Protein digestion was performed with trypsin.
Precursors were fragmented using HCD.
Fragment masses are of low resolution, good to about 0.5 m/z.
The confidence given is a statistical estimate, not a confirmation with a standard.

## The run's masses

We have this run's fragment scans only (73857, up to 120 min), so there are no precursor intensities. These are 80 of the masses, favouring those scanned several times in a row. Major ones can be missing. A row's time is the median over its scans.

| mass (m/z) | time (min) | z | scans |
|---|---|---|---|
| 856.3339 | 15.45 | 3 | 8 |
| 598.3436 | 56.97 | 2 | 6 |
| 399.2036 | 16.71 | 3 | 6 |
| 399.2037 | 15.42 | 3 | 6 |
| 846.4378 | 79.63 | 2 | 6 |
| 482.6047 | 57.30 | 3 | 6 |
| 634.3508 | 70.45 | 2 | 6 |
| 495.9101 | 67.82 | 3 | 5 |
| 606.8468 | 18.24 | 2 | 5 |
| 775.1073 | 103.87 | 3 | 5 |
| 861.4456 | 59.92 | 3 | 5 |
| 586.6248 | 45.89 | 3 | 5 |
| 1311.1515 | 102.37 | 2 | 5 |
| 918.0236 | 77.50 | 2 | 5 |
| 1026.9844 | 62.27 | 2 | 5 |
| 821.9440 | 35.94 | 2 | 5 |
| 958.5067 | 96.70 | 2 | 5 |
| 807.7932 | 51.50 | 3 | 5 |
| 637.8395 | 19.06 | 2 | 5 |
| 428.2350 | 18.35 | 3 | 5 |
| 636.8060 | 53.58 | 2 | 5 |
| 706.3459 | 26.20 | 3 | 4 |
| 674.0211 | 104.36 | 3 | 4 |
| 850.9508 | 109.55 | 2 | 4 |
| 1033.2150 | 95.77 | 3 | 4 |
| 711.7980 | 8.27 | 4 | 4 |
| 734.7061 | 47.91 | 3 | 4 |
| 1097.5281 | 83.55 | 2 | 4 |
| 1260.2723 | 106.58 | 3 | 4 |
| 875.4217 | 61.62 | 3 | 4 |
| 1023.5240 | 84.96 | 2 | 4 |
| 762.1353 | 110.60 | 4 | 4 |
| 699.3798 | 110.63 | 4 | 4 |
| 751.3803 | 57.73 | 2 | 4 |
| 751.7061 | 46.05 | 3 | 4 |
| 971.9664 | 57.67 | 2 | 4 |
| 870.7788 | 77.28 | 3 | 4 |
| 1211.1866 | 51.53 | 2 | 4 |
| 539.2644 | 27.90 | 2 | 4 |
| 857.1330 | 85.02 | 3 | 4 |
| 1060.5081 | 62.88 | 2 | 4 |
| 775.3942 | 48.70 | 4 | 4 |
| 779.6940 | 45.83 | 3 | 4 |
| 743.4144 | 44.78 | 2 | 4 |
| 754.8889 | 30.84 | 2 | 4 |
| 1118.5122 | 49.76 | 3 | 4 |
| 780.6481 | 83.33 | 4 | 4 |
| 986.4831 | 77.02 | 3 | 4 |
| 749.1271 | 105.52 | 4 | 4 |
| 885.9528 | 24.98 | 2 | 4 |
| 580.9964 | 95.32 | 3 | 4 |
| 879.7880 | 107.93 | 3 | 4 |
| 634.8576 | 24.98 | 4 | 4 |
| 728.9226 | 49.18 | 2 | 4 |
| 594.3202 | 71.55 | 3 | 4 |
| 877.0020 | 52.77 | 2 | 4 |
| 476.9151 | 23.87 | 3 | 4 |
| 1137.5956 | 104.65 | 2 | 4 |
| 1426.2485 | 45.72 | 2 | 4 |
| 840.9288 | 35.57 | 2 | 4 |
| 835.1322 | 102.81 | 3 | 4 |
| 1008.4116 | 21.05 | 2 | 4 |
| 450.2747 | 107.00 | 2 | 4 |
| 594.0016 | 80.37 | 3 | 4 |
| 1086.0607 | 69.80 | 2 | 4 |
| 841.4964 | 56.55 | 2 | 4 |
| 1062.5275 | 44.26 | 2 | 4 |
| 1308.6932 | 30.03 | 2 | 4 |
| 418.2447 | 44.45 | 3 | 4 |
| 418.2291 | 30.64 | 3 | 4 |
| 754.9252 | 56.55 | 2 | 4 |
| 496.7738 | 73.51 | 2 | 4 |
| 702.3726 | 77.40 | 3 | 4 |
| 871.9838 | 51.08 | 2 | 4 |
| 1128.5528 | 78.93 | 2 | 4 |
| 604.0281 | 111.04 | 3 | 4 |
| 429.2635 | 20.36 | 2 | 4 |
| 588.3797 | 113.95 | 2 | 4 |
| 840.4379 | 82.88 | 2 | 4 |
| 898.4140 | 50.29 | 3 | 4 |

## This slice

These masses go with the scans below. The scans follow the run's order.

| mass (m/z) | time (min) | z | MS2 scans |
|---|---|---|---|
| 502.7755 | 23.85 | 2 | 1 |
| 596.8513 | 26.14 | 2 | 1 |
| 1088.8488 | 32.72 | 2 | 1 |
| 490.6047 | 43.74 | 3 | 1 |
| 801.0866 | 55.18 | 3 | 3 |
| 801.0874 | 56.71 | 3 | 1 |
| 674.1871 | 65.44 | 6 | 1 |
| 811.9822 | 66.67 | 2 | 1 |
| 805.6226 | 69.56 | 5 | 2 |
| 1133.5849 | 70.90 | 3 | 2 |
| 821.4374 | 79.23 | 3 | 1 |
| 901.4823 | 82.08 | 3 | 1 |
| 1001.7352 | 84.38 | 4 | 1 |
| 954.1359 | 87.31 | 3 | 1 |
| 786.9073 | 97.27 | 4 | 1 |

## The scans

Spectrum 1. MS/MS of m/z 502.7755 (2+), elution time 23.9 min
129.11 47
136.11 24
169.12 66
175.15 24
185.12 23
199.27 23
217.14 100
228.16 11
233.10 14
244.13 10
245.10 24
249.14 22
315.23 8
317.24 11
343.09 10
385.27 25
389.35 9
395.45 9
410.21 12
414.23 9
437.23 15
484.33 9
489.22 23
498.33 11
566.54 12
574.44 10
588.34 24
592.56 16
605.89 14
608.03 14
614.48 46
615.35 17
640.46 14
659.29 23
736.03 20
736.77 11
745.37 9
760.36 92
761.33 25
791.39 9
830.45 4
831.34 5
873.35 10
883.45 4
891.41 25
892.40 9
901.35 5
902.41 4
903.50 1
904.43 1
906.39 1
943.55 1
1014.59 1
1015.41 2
Likeliest peptide: IMTAVGDAVK
Assignment confidence: fairly confident
Runners-up: none
Peak identities: y1-H2O 129.11 | a2 217.14 | y2-H2O 228.16 | b2 245.10 | y3 317.24 | y4-H2O 414.23 | y5 489.22 | b5-H2O 498.33 | y6 588.34 | y7 659.29 | y8 760.36 | y8 isotope 761.33 | a9 830.45 | y9 891.41 | y9 isotope 892.40

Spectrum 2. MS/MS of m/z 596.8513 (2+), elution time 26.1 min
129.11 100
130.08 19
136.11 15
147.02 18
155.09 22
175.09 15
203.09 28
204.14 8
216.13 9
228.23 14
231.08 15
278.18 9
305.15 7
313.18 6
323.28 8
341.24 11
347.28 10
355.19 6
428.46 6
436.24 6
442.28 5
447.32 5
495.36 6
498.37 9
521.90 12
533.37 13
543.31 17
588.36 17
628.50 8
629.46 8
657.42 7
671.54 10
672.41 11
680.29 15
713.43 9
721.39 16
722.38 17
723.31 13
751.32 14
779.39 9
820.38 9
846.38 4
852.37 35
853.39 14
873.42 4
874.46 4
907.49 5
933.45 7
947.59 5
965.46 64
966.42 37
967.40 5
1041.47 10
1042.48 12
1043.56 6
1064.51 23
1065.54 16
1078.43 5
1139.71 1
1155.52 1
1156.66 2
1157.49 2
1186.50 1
Likeliest peptide: KVLTAFGESIK
Assignment confidence: confident
Runners-up: none
Peak identities: y1-H2O 129.11 | y1 147.02 | b2 228.23 | a3 313.18 | b3-H2O 323.28 | b3 341.24 | y3 347.28 | b4 442.28 | b5-H2O 495.36 | y5 533.37 | y6 680.29 | y7 751.32 | b8 846.38 | y8 852.37 | y8 isotope 853.39 | b9 933.45 | y9-H2O 947.59 | y9 965.46 | y9 isotope 966.42 | y10 1064.51 | y10 isotope 1065.54

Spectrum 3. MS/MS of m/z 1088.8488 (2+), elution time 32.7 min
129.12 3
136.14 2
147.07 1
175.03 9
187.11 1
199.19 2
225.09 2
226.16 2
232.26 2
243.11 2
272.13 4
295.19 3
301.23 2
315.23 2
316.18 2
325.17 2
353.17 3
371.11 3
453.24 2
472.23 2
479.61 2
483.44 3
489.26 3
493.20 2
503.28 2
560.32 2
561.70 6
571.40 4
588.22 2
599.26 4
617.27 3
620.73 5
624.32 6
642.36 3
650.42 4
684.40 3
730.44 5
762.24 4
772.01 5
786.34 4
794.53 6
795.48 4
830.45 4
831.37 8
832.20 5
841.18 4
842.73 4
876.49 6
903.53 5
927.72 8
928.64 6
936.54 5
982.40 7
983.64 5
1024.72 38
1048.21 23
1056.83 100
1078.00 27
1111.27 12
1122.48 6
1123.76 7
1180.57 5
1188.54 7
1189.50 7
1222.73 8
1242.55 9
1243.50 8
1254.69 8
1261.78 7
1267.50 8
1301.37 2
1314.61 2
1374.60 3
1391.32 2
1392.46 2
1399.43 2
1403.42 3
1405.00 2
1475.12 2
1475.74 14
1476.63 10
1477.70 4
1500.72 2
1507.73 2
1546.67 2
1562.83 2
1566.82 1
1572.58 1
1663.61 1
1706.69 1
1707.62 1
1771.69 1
Likeliest peptide: not identified

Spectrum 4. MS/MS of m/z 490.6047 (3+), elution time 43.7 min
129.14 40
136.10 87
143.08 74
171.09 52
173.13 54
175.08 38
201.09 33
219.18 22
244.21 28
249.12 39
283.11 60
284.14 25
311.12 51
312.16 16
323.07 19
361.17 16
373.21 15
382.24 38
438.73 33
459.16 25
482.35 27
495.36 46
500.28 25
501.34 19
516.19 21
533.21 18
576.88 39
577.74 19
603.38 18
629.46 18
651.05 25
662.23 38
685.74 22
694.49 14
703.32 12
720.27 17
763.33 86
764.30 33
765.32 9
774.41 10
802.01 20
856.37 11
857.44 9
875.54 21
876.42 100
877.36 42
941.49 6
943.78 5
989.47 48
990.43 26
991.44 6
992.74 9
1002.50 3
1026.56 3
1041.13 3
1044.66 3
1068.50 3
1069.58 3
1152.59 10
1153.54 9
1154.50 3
Likeliest peptide: VAFYILTEEKTR
Assignment confidence: confident
Runners-up: none
Peak identities: immonium Y 136.10 | a2 143.08 | b2 171.09 | y1 175.08 | y6-H2O++ 373.21 | y6++ 382.24 | y7++ 438.73 | y8++ 495.36 | y4-NH3 516.19 | y4 533.21 | y9++ 576.88 | y5 662.23 | y11++ 685.74 | y6 763.33 | y6 isotope 764.30 | y7 876.42 | y7 isotope 877.36 | y8 989.47 | y8 isotope 990.43 | y9 1152.59

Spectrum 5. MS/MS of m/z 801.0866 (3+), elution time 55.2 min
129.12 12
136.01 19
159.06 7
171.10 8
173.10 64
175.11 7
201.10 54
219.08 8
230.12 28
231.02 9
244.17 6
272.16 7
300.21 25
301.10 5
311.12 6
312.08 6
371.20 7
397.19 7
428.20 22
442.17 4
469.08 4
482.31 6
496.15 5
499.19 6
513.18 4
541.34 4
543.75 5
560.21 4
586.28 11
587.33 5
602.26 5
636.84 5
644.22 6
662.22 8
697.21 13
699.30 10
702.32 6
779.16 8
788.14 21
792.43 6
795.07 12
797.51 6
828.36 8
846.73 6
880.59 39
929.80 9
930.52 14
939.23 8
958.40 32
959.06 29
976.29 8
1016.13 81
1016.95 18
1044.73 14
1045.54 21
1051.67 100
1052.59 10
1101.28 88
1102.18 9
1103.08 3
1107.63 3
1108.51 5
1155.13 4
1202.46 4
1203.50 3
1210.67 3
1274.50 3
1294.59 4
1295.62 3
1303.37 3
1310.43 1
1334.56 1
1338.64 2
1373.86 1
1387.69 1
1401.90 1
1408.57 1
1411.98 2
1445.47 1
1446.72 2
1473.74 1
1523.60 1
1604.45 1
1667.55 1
Likeliest peptide: none found

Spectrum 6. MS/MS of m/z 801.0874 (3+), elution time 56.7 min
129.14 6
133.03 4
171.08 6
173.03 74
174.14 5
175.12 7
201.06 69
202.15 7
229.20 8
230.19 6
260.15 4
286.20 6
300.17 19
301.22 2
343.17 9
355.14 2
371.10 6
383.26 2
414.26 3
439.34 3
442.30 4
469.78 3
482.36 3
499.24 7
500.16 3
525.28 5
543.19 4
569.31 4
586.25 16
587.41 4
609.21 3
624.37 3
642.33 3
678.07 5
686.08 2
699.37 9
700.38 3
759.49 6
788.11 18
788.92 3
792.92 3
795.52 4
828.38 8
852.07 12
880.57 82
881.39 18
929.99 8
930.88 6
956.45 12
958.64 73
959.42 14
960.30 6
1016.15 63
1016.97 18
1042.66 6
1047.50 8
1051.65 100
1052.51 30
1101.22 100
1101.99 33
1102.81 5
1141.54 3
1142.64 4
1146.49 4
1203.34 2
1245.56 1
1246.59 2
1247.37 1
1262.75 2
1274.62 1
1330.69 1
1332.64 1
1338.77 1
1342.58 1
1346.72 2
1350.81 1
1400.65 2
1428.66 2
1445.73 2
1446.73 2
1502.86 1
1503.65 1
Likeliest peptide: unassigned

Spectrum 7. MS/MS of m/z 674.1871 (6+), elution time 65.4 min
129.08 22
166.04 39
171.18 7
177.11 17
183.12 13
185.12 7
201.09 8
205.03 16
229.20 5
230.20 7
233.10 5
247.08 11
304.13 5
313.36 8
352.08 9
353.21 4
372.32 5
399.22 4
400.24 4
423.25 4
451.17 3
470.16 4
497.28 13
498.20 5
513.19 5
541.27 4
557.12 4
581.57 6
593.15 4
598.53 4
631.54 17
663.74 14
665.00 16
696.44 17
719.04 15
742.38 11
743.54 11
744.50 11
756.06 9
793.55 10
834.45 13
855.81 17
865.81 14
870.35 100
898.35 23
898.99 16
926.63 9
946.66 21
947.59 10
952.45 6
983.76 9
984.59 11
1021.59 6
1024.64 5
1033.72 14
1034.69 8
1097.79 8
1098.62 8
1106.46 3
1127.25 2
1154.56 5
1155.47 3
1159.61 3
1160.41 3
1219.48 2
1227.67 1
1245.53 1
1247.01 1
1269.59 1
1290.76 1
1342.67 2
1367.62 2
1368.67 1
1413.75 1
Likeliest peptide: VM[Oxidation]GFIGGTSDRPAPISDKEVDAIMN[Deamidated]RLQQVGDKPRPK
Assignment confidence: tentative
Runners-up: VM[Oxidation]GFIGGTSDRPAPISDKEVDAIMNRLQQVGDKPRPK as its M+1 isotope - doubtful; VM[Oxidation]GFIGGTSDRPAPISDKEVDAIMNRLQ[Deamidated]QVGDKPRPK - doubtful; VM[Oxidation]GFIGGTSDRPAPISDKEVDAIMNRLQQ[Deamidated]VGDKPRPK - doubtful
Peak identities under the best match: y1-H2O 129.08 | b2-H2O 229.20 | b2 247.08 | b3 304.13 | y5++ 313.36 | y7++ 399.22 | a4 423.25 | b4 451.17 | y4 497.28 | y4 isotope 498.20 | y14++ 834.45 | y16++ 926.63 | y9 1024.64 | y18++ 1033.72

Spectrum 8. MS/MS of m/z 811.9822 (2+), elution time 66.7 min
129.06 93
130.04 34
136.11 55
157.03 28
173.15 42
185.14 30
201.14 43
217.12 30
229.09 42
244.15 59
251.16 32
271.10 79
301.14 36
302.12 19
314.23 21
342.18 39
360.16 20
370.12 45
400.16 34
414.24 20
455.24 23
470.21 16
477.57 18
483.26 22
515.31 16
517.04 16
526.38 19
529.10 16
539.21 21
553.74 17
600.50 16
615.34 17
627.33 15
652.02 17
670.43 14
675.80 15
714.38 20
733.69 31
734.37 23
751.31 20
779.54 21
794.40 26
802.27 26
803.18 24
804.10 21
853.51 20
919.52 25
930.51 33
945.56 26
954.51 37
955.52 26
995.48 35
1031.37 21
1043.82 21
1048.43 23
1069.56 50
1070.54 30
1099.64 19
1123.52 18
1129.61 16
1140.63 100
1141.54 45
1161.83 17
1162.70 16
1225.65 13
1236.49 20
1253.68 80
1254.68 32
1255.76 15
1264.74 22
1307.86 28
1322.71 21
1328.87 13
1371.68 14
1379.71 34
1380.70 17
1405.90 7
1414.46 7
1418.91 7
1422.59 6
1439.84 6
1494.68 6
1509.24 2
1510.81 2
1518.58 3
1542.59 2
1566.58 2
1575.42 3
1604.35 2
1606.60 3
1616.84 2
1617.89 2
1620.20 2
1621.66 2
Likeliest peptide: GVNVLADAVK[Acetyl]VTLGPK
Assignment confidence: leaning
Runners-up: none
Peak identities: a2 129.06 | b2 157.03 | y2 244.15 | b3 271.10 | y3 301.14 | a4 342.18 | b4 370.12 | y4 414.24 | a5 455.24 | b5 483.26 | y5 515.31 | y10-H2O++ or a6 526.38 | y12++ 627.33 | y14++ 734.37 | y9 954.51 | y9 isotope 955.52 | y10 1069.56 | y10 isotope 1070.54 | y11 1140.63 | y11 isotope 1141.54 | y12 1253.68 | y12 isotope 1254.68 | b13 1322.71 | b14 1379.71 | b14 isotope 1380.70

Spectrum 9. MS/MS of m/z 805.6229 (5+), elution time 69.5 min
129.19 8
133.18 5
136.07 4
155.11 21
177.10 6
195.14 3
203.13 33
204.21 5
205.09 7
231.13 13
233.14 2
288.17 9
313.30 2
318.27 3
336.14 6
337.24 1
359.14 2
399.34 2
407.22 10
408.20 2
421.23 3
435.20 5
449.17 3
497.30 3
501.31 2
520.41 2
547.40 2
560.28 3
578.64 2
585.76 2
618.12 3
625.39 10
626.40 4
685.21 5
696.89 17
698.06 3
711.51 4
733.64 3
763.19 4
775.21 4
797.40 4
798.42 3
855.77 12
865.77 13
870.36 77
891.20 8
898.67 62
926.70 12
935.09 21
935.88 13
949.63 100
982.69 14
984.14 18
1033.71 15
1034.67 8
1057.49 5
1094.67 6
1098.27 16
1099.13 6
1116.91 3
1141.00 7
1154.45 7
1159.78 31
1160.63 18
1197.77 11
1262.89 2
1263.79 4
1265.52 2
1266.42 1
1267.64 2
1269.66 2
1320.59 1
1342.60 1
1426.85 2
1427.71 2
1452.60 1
Likeliest peptide: VMGFIGGTSDRPAPISDKEVDAIMN[Deamidated]RLQQVGDKPRPK
Assignment confidence: tentative
Runners-up: VMGFIGGTSDRPAPISDKEVDAIMNRLQQ[Deamidated]VGDKPRPK - doubtful; VMGFIGGTSDRPAPISDKEVDAIMNRLQ[Deamidated]QVGDKPRPK - doubtful; VMGFIGGTSDRPAPISDKEVDAIMNR[Deamidated]LQQVGDKPRPK - doubtful
Peak identities under the best match: y1-H2O 129.19 | a2 203.13 | b2 231.13 | b3 288.17 | y5++ 313.30 | a4 407.22 | b4 435.20 | y4 497.30 | y5 625.39 | y5 isotope 626.40 | y12++ 711.51 | b8 763.19 | y20+++ 775.21 | y7 797.40 | y15++ 891.20 | y16++ 926.70 | y17++ 984.14 | y18++ 1033.71 | y19++ 1098.27 | y32+++ 1159.78 | y33+++ 1197.77

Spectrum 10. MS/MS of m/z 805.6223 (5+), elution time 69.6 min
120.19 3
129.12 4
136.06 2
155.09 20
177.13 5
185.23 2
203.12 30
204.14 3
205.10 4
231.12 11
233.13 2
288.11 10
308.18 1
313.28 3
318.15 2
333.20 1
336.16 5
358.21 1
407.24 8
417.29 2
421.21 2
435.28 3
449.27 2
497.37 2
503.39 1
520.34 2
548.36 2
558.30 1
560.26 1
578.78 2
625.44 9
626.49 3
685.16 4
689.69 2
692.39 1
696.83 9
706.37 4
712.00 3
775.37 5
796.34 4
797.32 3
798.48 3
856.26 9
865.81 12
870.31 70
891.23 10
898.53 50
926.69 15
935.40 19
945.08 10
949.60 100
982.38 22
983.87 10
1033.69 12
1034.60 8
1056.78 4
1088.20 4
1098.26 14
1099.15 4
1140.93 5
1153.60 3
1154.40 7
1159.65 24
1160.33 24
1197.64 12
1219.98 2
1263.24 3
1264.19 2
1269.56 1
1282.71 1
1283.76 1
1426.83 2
Likeliest peptide: VMGFIGGTSDRPAPISDKEVDAIMNRLQQ[Deamidated]VGDKPRPK
Assignment confidence: doubtful
Runners-up: VMGFIGGTSDRPAPISDKEVDAIMNRLQ[Deamidated]QVGDKPRPK - doubtful; VMGFIGGTSDRPAPISDKEVDAIMN[Deamidated]RLQQVGDKPRPK - doubtful; VMGFIGGTSDRPAPISDKEVDAIMNR[Deamidated]LQQVGDKPRPK - doubtful
Peak identities under the best match: immonium F 120.19 | y1-H2O 129.12 | a2 203.12 | b2 231.12 | b3 288.11 | y5++ 313.28 | a4 407.24 | b4 435.28 | y4 497.37 | a5 520.34 | y5 625.44 | y5 isotope 626.49 | y12++ 712.00 | y20+++ 775.37 | y15++ 891.23 | y16++ 926.69 | y18++ 1033.69 | y29+++ 1088.20 | y19++ 1098.26 | y31+++ 1140.93 | y10 1153.60 | y32+++ 1159.65 | y33+++ 1197.64 | y22++ 1263.24

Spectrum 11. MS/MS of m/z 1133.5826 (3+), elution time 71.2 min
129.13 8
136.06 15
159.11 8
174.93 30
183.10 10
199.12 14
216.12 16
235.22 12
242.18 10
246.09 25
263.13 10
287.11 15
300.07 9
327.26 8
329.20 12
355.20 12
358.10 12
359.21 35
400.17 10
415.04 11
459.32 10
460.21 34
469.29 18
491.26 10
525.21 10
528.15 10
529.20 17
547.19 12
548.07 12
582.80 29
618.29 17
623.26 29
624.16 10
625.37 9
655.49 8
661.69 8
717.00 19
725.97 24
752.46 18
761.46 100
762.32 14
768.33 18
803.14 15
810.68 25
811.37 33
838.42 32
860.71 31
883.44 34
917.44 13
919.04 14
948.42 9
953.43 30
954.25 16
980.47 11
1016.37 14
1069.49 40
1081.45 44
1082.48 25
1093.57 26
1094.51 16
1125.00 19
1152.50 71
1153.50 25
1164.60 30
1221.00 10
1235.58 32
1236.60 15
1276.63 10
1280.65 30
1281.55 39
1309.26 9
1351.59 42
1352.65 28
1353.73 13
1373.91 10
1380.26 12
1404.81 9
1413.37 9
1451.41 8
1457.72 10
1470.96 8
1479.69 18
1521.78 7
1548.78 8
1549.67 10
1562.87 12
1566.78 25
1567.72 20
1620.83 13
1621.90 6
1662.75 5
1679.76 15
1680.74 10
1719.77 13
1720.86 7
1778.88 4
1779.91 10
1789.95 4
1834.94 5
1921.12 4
Likeliest peptide: RVVNPSDDPIAASQAVVLSQAQAQN[Deamidated]SQYTLAR
Assignment confidence: leaning
Runners-up: RVVNPSDDPIAASQAVVLSQAQAQNSQ[Deamidated]YTLAR - doubtful
Peak identities under the best match: immonium Y 136.06 | y1 174.93 | b4++ 235.22 | y2 246.09 | b3 355.20 | y3 359.21 | y4 460.21 | b4 469.29 | b10++ 547.19 | b11++ 582.80 | b12++ 618.29 | y5 623.26 | y5 isotope 624.16 | b13++ 661.69 | b14++ 725.97 | b15++ 761.46 | b7 768.33 | b16++ 811.37 | y7 838.42 | b17++ 860.71 | b8 883.44 | b18++ 917.44 | y8 953.43 | y8 isotope 954.25 | b9 980.47 | y9 1081.45 | b10 1093.57 | b10 isotope 1094.51 | y10 1152.50 | b11 1164.60 | b12 1235.58 | b12 isotope 1236.60 | y11 1280.65 | b25++ 1281.55 | y12 1351.59 | y12 isotope 1352.65 | y26++ 1373.91 | y13 1479.69 | b15 1521.78 | y14-H2O 1548.78 | y14-NH3 1549.67 | y14 1566.78 | y14 isotope 1567.72 | b16 1620.83 | y15-NH3 1662.75 | y15 1679.76 | y15 isotope 1680.74 | b17 1719.77 | b17 isotope 1720.86 | y16 1778.88

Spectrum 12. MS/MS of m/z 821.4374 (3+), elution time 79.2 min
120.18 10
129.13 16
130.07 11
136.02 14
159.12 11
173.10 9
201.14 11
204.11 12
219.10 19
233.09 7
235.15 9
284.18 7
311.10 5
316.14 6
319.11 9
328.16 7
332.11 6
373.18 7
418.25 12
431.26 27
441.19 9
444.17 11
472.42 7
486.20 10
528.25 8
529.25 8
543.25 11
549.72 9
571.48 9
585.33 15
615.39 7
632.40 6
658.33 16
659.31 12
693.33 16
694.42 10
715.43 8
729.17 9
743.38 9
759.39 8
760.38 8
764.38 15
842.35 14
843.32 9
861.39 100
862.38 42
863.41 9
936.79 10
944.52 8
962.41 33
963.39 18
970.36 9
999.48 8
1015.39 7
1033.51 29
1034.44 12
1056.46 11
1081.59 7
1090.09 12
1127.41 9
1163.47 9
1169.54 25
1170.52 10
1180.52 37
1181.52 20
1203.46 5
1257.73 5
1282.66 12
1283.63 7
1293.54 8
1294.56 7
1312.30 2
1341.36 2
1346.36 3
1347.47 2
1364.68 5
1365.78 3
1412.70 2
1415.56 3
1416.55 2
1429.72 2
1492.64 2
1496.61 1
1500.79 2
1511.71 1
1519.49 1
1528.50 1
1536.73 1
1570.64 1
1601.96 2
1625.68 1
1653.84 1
Likeliest peptide: LGISDEQVKQAIFATPAFQVDGK
Assignment confidence: confident
Runners-up: none
Peak identities: immonium F 120.18 | y1-H2O 129.13 | y2 204.11 | b3 284.18 | y3 319.11 | y4 418.25 | y8++ 431.26 | b5 486.20 | y5-H2O 528.25 | b10++ 549.72 | b11++ 585.33 | b6 615.39 | y6 693.33 | b13++ 715.43 | b7 743.38 | y7 764.38 | b8 842.35 | b8 isotope 843.32 | y8 861.39 | y8 isotope 862.38 | y9-H2O 944.52 | y9 962.41 | y9 isotope 963.39 | b9 970.36 | y10-H2O 1015.39 | y10 1033.51 | y10 isotope 1034.44 | y20++ 1090.09 | b11 1169.54 | b11 isotope 1170.52 | y11 1180.52 | y11 isotope 1181.52 | b12 1282.66 | b12 isotope 1283.63 | y12 1293.54 | y12 isotope 1294.56 | y13 1364.68 | y13 isotope 1365.78 | b13-NH3 1412.70 | b13 1429.72 | b14 1500.79 | b15 1601.96

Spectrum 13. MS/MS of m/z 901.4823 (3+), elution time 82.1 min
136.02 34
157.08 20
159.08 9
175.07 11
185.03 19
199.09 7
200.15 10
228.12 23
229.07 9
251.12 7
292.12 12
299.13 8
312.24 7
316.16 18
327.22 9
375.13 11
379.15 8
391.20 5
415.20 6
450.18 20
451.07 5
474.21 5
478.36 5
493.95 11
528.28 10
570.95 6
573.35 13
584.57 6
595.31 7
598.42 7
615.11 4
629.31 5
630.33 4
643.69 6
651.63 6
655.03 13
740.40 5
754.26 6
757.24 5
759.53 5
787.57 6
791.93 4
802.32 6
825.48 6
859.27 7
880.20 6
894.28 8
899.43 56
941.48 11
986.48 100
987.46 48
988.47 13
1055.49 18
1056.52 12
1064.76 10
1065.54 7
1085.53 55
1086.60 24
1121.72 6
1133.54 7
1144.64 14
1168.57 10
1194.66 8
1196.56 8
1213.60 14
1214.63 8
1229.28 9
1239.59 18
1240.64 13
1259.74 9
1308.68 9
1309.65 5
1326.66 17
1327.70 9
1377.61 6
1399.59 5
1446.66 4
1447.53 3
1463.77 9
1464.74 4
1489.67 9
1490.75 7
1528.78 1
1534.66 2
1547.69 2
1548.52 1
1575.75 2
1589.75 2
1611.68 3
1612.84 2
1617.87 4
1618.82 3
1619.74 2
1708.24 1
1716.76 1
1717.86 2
Likeliest peptide: AIMVN[Deamidated]GRVVNIASYQVSPNDVVSIR
Assignment confidence: fairly confident
Runners-up: none
Peak identities: immonium Y 136.02 | a2 or y1-H2O 157.08 | y1 175.07 | b2 185.03 | b3-NH3 299.13 | b3 316.16 | y3 375.13 | b4 415.20 | y8++ 450.18 | y4 474.21 | y9++ 493.95 | b10++ 528.28 | y5 573.35 | b13-H2O++ 655.03 | y7 802.32 | y8 899.43 | b9 941.48 | y9 986.48 | y9 isotope 987.46 | b10 1055.49 | b10 isotope 1056.52 | y10 1085.53 | y10 isotope 1086.60 | y21++ 1144.64 | b11 1168.57 | y11-NH3 1196.56 | y11 1213.60 | y11 isotope 1214.63 | b12 1239.59 | b12 isotope 1240.64 | y23++ 1259.74 | b13-H2O 1308.68 | b13 1326.66 | b13 isotope 1327.70 | y13-NH3 1446.66 | y13-NH3 isotope 1447.53 | y13 1463.77 | y13 isotope 1464.74 | b14 1489.67 | b14 isotope 1490.75 | y14 1534.66 | b15 1617.87 | b15 isotope 1618.82 | b16 1716.76

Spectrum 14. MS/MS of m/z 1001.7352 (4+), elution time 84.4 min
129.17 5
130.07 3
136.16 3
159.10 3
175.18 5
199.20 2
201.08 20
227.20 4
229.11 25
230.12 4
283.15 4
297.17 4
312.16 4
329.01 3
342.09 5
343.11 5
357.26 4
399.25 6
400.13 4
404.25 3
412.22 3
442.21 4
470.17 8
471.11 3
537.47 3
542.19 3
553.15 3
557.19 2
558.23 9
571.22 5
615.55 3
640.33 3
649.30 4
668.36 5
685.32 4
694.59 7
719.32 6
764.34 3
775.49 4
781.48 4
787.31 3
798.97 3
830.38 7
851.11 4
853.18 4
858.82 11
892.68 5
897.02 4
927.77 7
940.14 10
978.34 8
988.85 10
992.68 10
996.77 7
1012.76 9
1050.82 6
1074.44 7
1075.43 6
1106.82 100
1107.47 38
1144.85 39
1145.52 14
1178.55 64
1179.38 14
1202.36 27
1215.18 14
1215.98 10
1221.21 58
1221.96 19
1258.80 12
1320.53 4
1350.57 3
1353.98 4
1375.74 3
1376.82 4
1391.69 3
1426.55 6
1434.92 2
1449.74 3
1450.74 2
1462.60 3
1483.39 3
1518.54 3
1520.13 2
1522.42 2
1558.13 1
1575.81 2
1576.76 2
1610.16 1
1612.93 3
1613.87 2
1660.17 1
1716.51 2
Likeliest peptide: DLLGATNPANALAGTLRADYADSLTENGTHGSDSVESAAR as its M+2 isotope
Assignment confidence: tentative
Runners-up: DLLGATNPANALAGTLRADYADSLTEN[Deamidated]GTHGSDSVESAAR as its M+1 isotope - tentative
Peak identities under the best match: immonium Y 136.16 | y3++ 159.10 | y1 175.18 | a2 201.08 | b2 or y2-NH3 229.11 | b3 342.09 | b4 399.25 | y4 404.25 | b5 470.17 | b5 isotope 471.11 | b6-H2O 553.15 | y11++ 558.23 | b6 571.22 | b7-NH3 668.36 | b7 685.32 | y7 719.32 | b8-H2O 764.34 | y10 978.34 | y29+++ 988.85 | y30+++ 1012.76 | y33+++ 1106.82 | y34+++ 1144.85 | y35+++ 1178.55 | y36+++ 1202.36 | y37-H2O+++ or y37-NH3+++ 1215.18 | y37+++ 1221.21 | y38+++ 1258.80

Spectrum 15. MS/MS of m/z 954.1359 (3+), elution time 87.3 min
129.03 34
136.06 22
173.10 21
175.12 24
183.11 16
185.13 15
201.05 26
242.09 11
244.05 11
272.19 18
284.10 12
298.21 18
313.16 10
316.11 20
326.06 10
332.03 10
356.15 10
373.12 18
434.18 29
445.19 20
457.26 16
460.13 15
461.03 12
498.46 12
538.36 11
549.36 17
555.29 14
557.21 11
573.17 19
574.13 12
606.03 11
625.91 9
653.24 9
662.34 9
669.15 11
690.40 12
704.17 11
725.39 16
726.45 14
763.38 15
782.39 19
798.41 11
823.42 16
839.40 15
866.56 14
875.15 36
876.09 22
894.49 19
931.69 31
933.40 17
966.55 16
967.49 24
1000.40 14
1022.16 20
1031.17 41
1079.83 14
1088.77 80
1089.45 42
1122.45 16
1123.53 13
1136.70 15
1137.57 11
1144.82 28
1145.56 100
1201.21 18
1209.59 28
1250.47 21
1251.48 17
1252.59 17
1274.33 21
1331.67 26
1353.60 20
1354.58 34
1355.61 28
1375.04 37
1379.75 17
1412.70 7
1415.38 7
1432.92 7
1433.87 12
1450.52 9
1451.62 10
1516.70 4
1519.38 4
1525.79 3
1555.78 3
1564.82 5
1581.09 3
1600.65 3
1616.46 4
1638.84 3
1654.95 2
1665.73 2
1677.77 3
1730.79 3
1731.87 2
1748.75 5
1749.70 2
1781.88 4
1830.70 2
Likeliest peptide: ISDEQLDQAIANIAKQNNMTLDQMR
Assignment confidence: confident
Runners-up: none
Peak identities: a2 173.10 | y1 175.12 | b2-H2O 183.11 | b2 201.05 | b3 316.11 | y3 434.18 | b4 445.19 | y4 549.36 | b5-H2O 555.29 | b5 573.17 | y10++ 625.91 | y5 662.34 | y12++ 725.39 | y6 763.38 | y13++ 782.39 | y14++ 839.40 | y7 894.49 | y17++ 966.55 | b9 1000.40 | y9 1122.45 | y9 isotope 1123.53 | y20++ 1144.82 | y10 1250.47 | y10 isotope 1251.48 | y15-NH3 1730.79 | y15-NH3 isotope 1731.87

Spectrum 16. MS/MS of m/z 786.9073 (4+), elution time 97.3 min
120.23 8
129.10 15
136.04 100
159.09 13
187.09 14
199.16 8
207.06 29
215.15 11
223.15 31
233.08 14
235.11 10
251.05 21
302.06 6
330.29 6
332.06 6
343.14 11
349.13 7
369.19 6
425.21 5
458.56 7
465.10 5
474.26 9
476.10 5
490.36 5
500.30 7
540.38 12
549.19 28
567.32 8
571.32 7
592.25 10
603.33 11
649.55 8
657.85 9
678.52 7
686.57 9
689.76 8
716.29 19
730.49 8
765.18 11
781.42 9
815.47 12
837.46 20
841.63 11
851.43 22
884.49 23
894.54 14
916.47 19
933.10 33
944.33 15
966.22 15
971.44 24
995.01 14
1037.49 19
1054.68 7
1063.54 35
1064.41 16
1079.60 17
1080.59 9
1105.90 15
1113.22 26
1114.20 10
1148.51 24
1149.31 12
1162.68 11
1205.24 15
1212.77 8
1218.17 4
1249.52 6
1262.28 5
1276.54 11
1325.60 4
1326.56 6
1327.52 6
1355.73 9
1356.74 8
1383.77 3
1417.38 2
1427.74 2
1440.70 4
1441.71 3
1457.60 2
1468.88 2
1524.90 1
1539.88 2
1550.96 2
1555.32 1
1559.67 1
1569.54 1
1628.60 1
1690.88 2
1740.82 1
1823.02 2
Likeliest peptide: YSVDGTLLAVGSHDNFIYLYTVLENGRK
Assignment confidence: confident
Runners-up: none
Peak identities: immonium F 120.23 | y1-H2O 129.10 | immonium Y 136.04 | a2 223.15 | b2-H2O or b4++ 233.08 | b2 251.05 | y5++ 302.06 | b3-H2O 332.06 | y3-NH3 343.14 | b8++ 425.21 | b4 465.10 | y4 474.26 | y9++ 540.38 | y5 603.33 | y11++ 678.52 | y6 716.29 | b15++ 765.18 | y7 815.47 | y22+++ 841.63 | y8 916.47 | y18-H2O++ 1054.68 | y18++ 1063.54 | y9 1079.60 | y9 isotope 1080.59 | b20-H2O++ 1105.90 | y19++ 1113.22 | y20++ 1148.51 | y21++ 1205.24 | y11 1355.73 | y11 isotope 1356.74

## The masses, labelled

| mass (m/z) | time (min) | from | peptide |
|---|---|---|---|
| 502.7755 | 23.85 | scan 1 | IMTAVGDAVK |
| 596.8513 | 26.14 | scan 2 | KVLTAFGESIK |
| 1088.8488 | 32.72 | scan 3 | unknown |
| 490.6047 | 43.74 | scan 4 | VAFYILTEEKTR |
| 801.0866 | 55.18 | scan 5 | unknown |
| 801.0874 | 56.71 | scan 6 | unknown |
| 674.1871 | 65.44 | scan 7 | VM[Oxidation]GFIGGTSDRPAPISDKEVDAIMN[Deamidated]RLQQVGDKPRPK (uncertain) |
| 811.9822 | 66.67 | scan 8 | GVNVLADAVK[Acetyl]VTLGPK (uncertain) |
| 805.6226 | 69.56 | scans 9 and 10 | VMGFIGGTSDRPAPISDKEVDAIMN[Deamidated]RLQQVGDKPRPK (site uncertain) |
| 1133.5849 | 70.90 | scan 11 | RVVNPSDDPIAASQAVVLSQAQAQN[Deamidated]SQYTLAR (site uncertain) |
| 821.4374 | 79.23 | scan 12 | LGISDEQVKQAIFATPAFQVDGK |
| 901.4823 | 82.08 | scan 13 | AIMVN[Deamidated]GRVVNIASYQVSPNDVVSIR |
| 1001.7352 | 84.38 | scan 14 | DLLGATNPANALAGTLRADYADSLTENGTHGSDSVESAAR as its M+2 isotope (uncertain) |
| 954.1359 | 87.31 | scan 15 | ISDEQLDQAIANIAKQNNMTLDQMR |
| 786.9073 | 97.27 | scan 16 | YSVDGTLLAVGSHDNFIYLYTVLENGRK |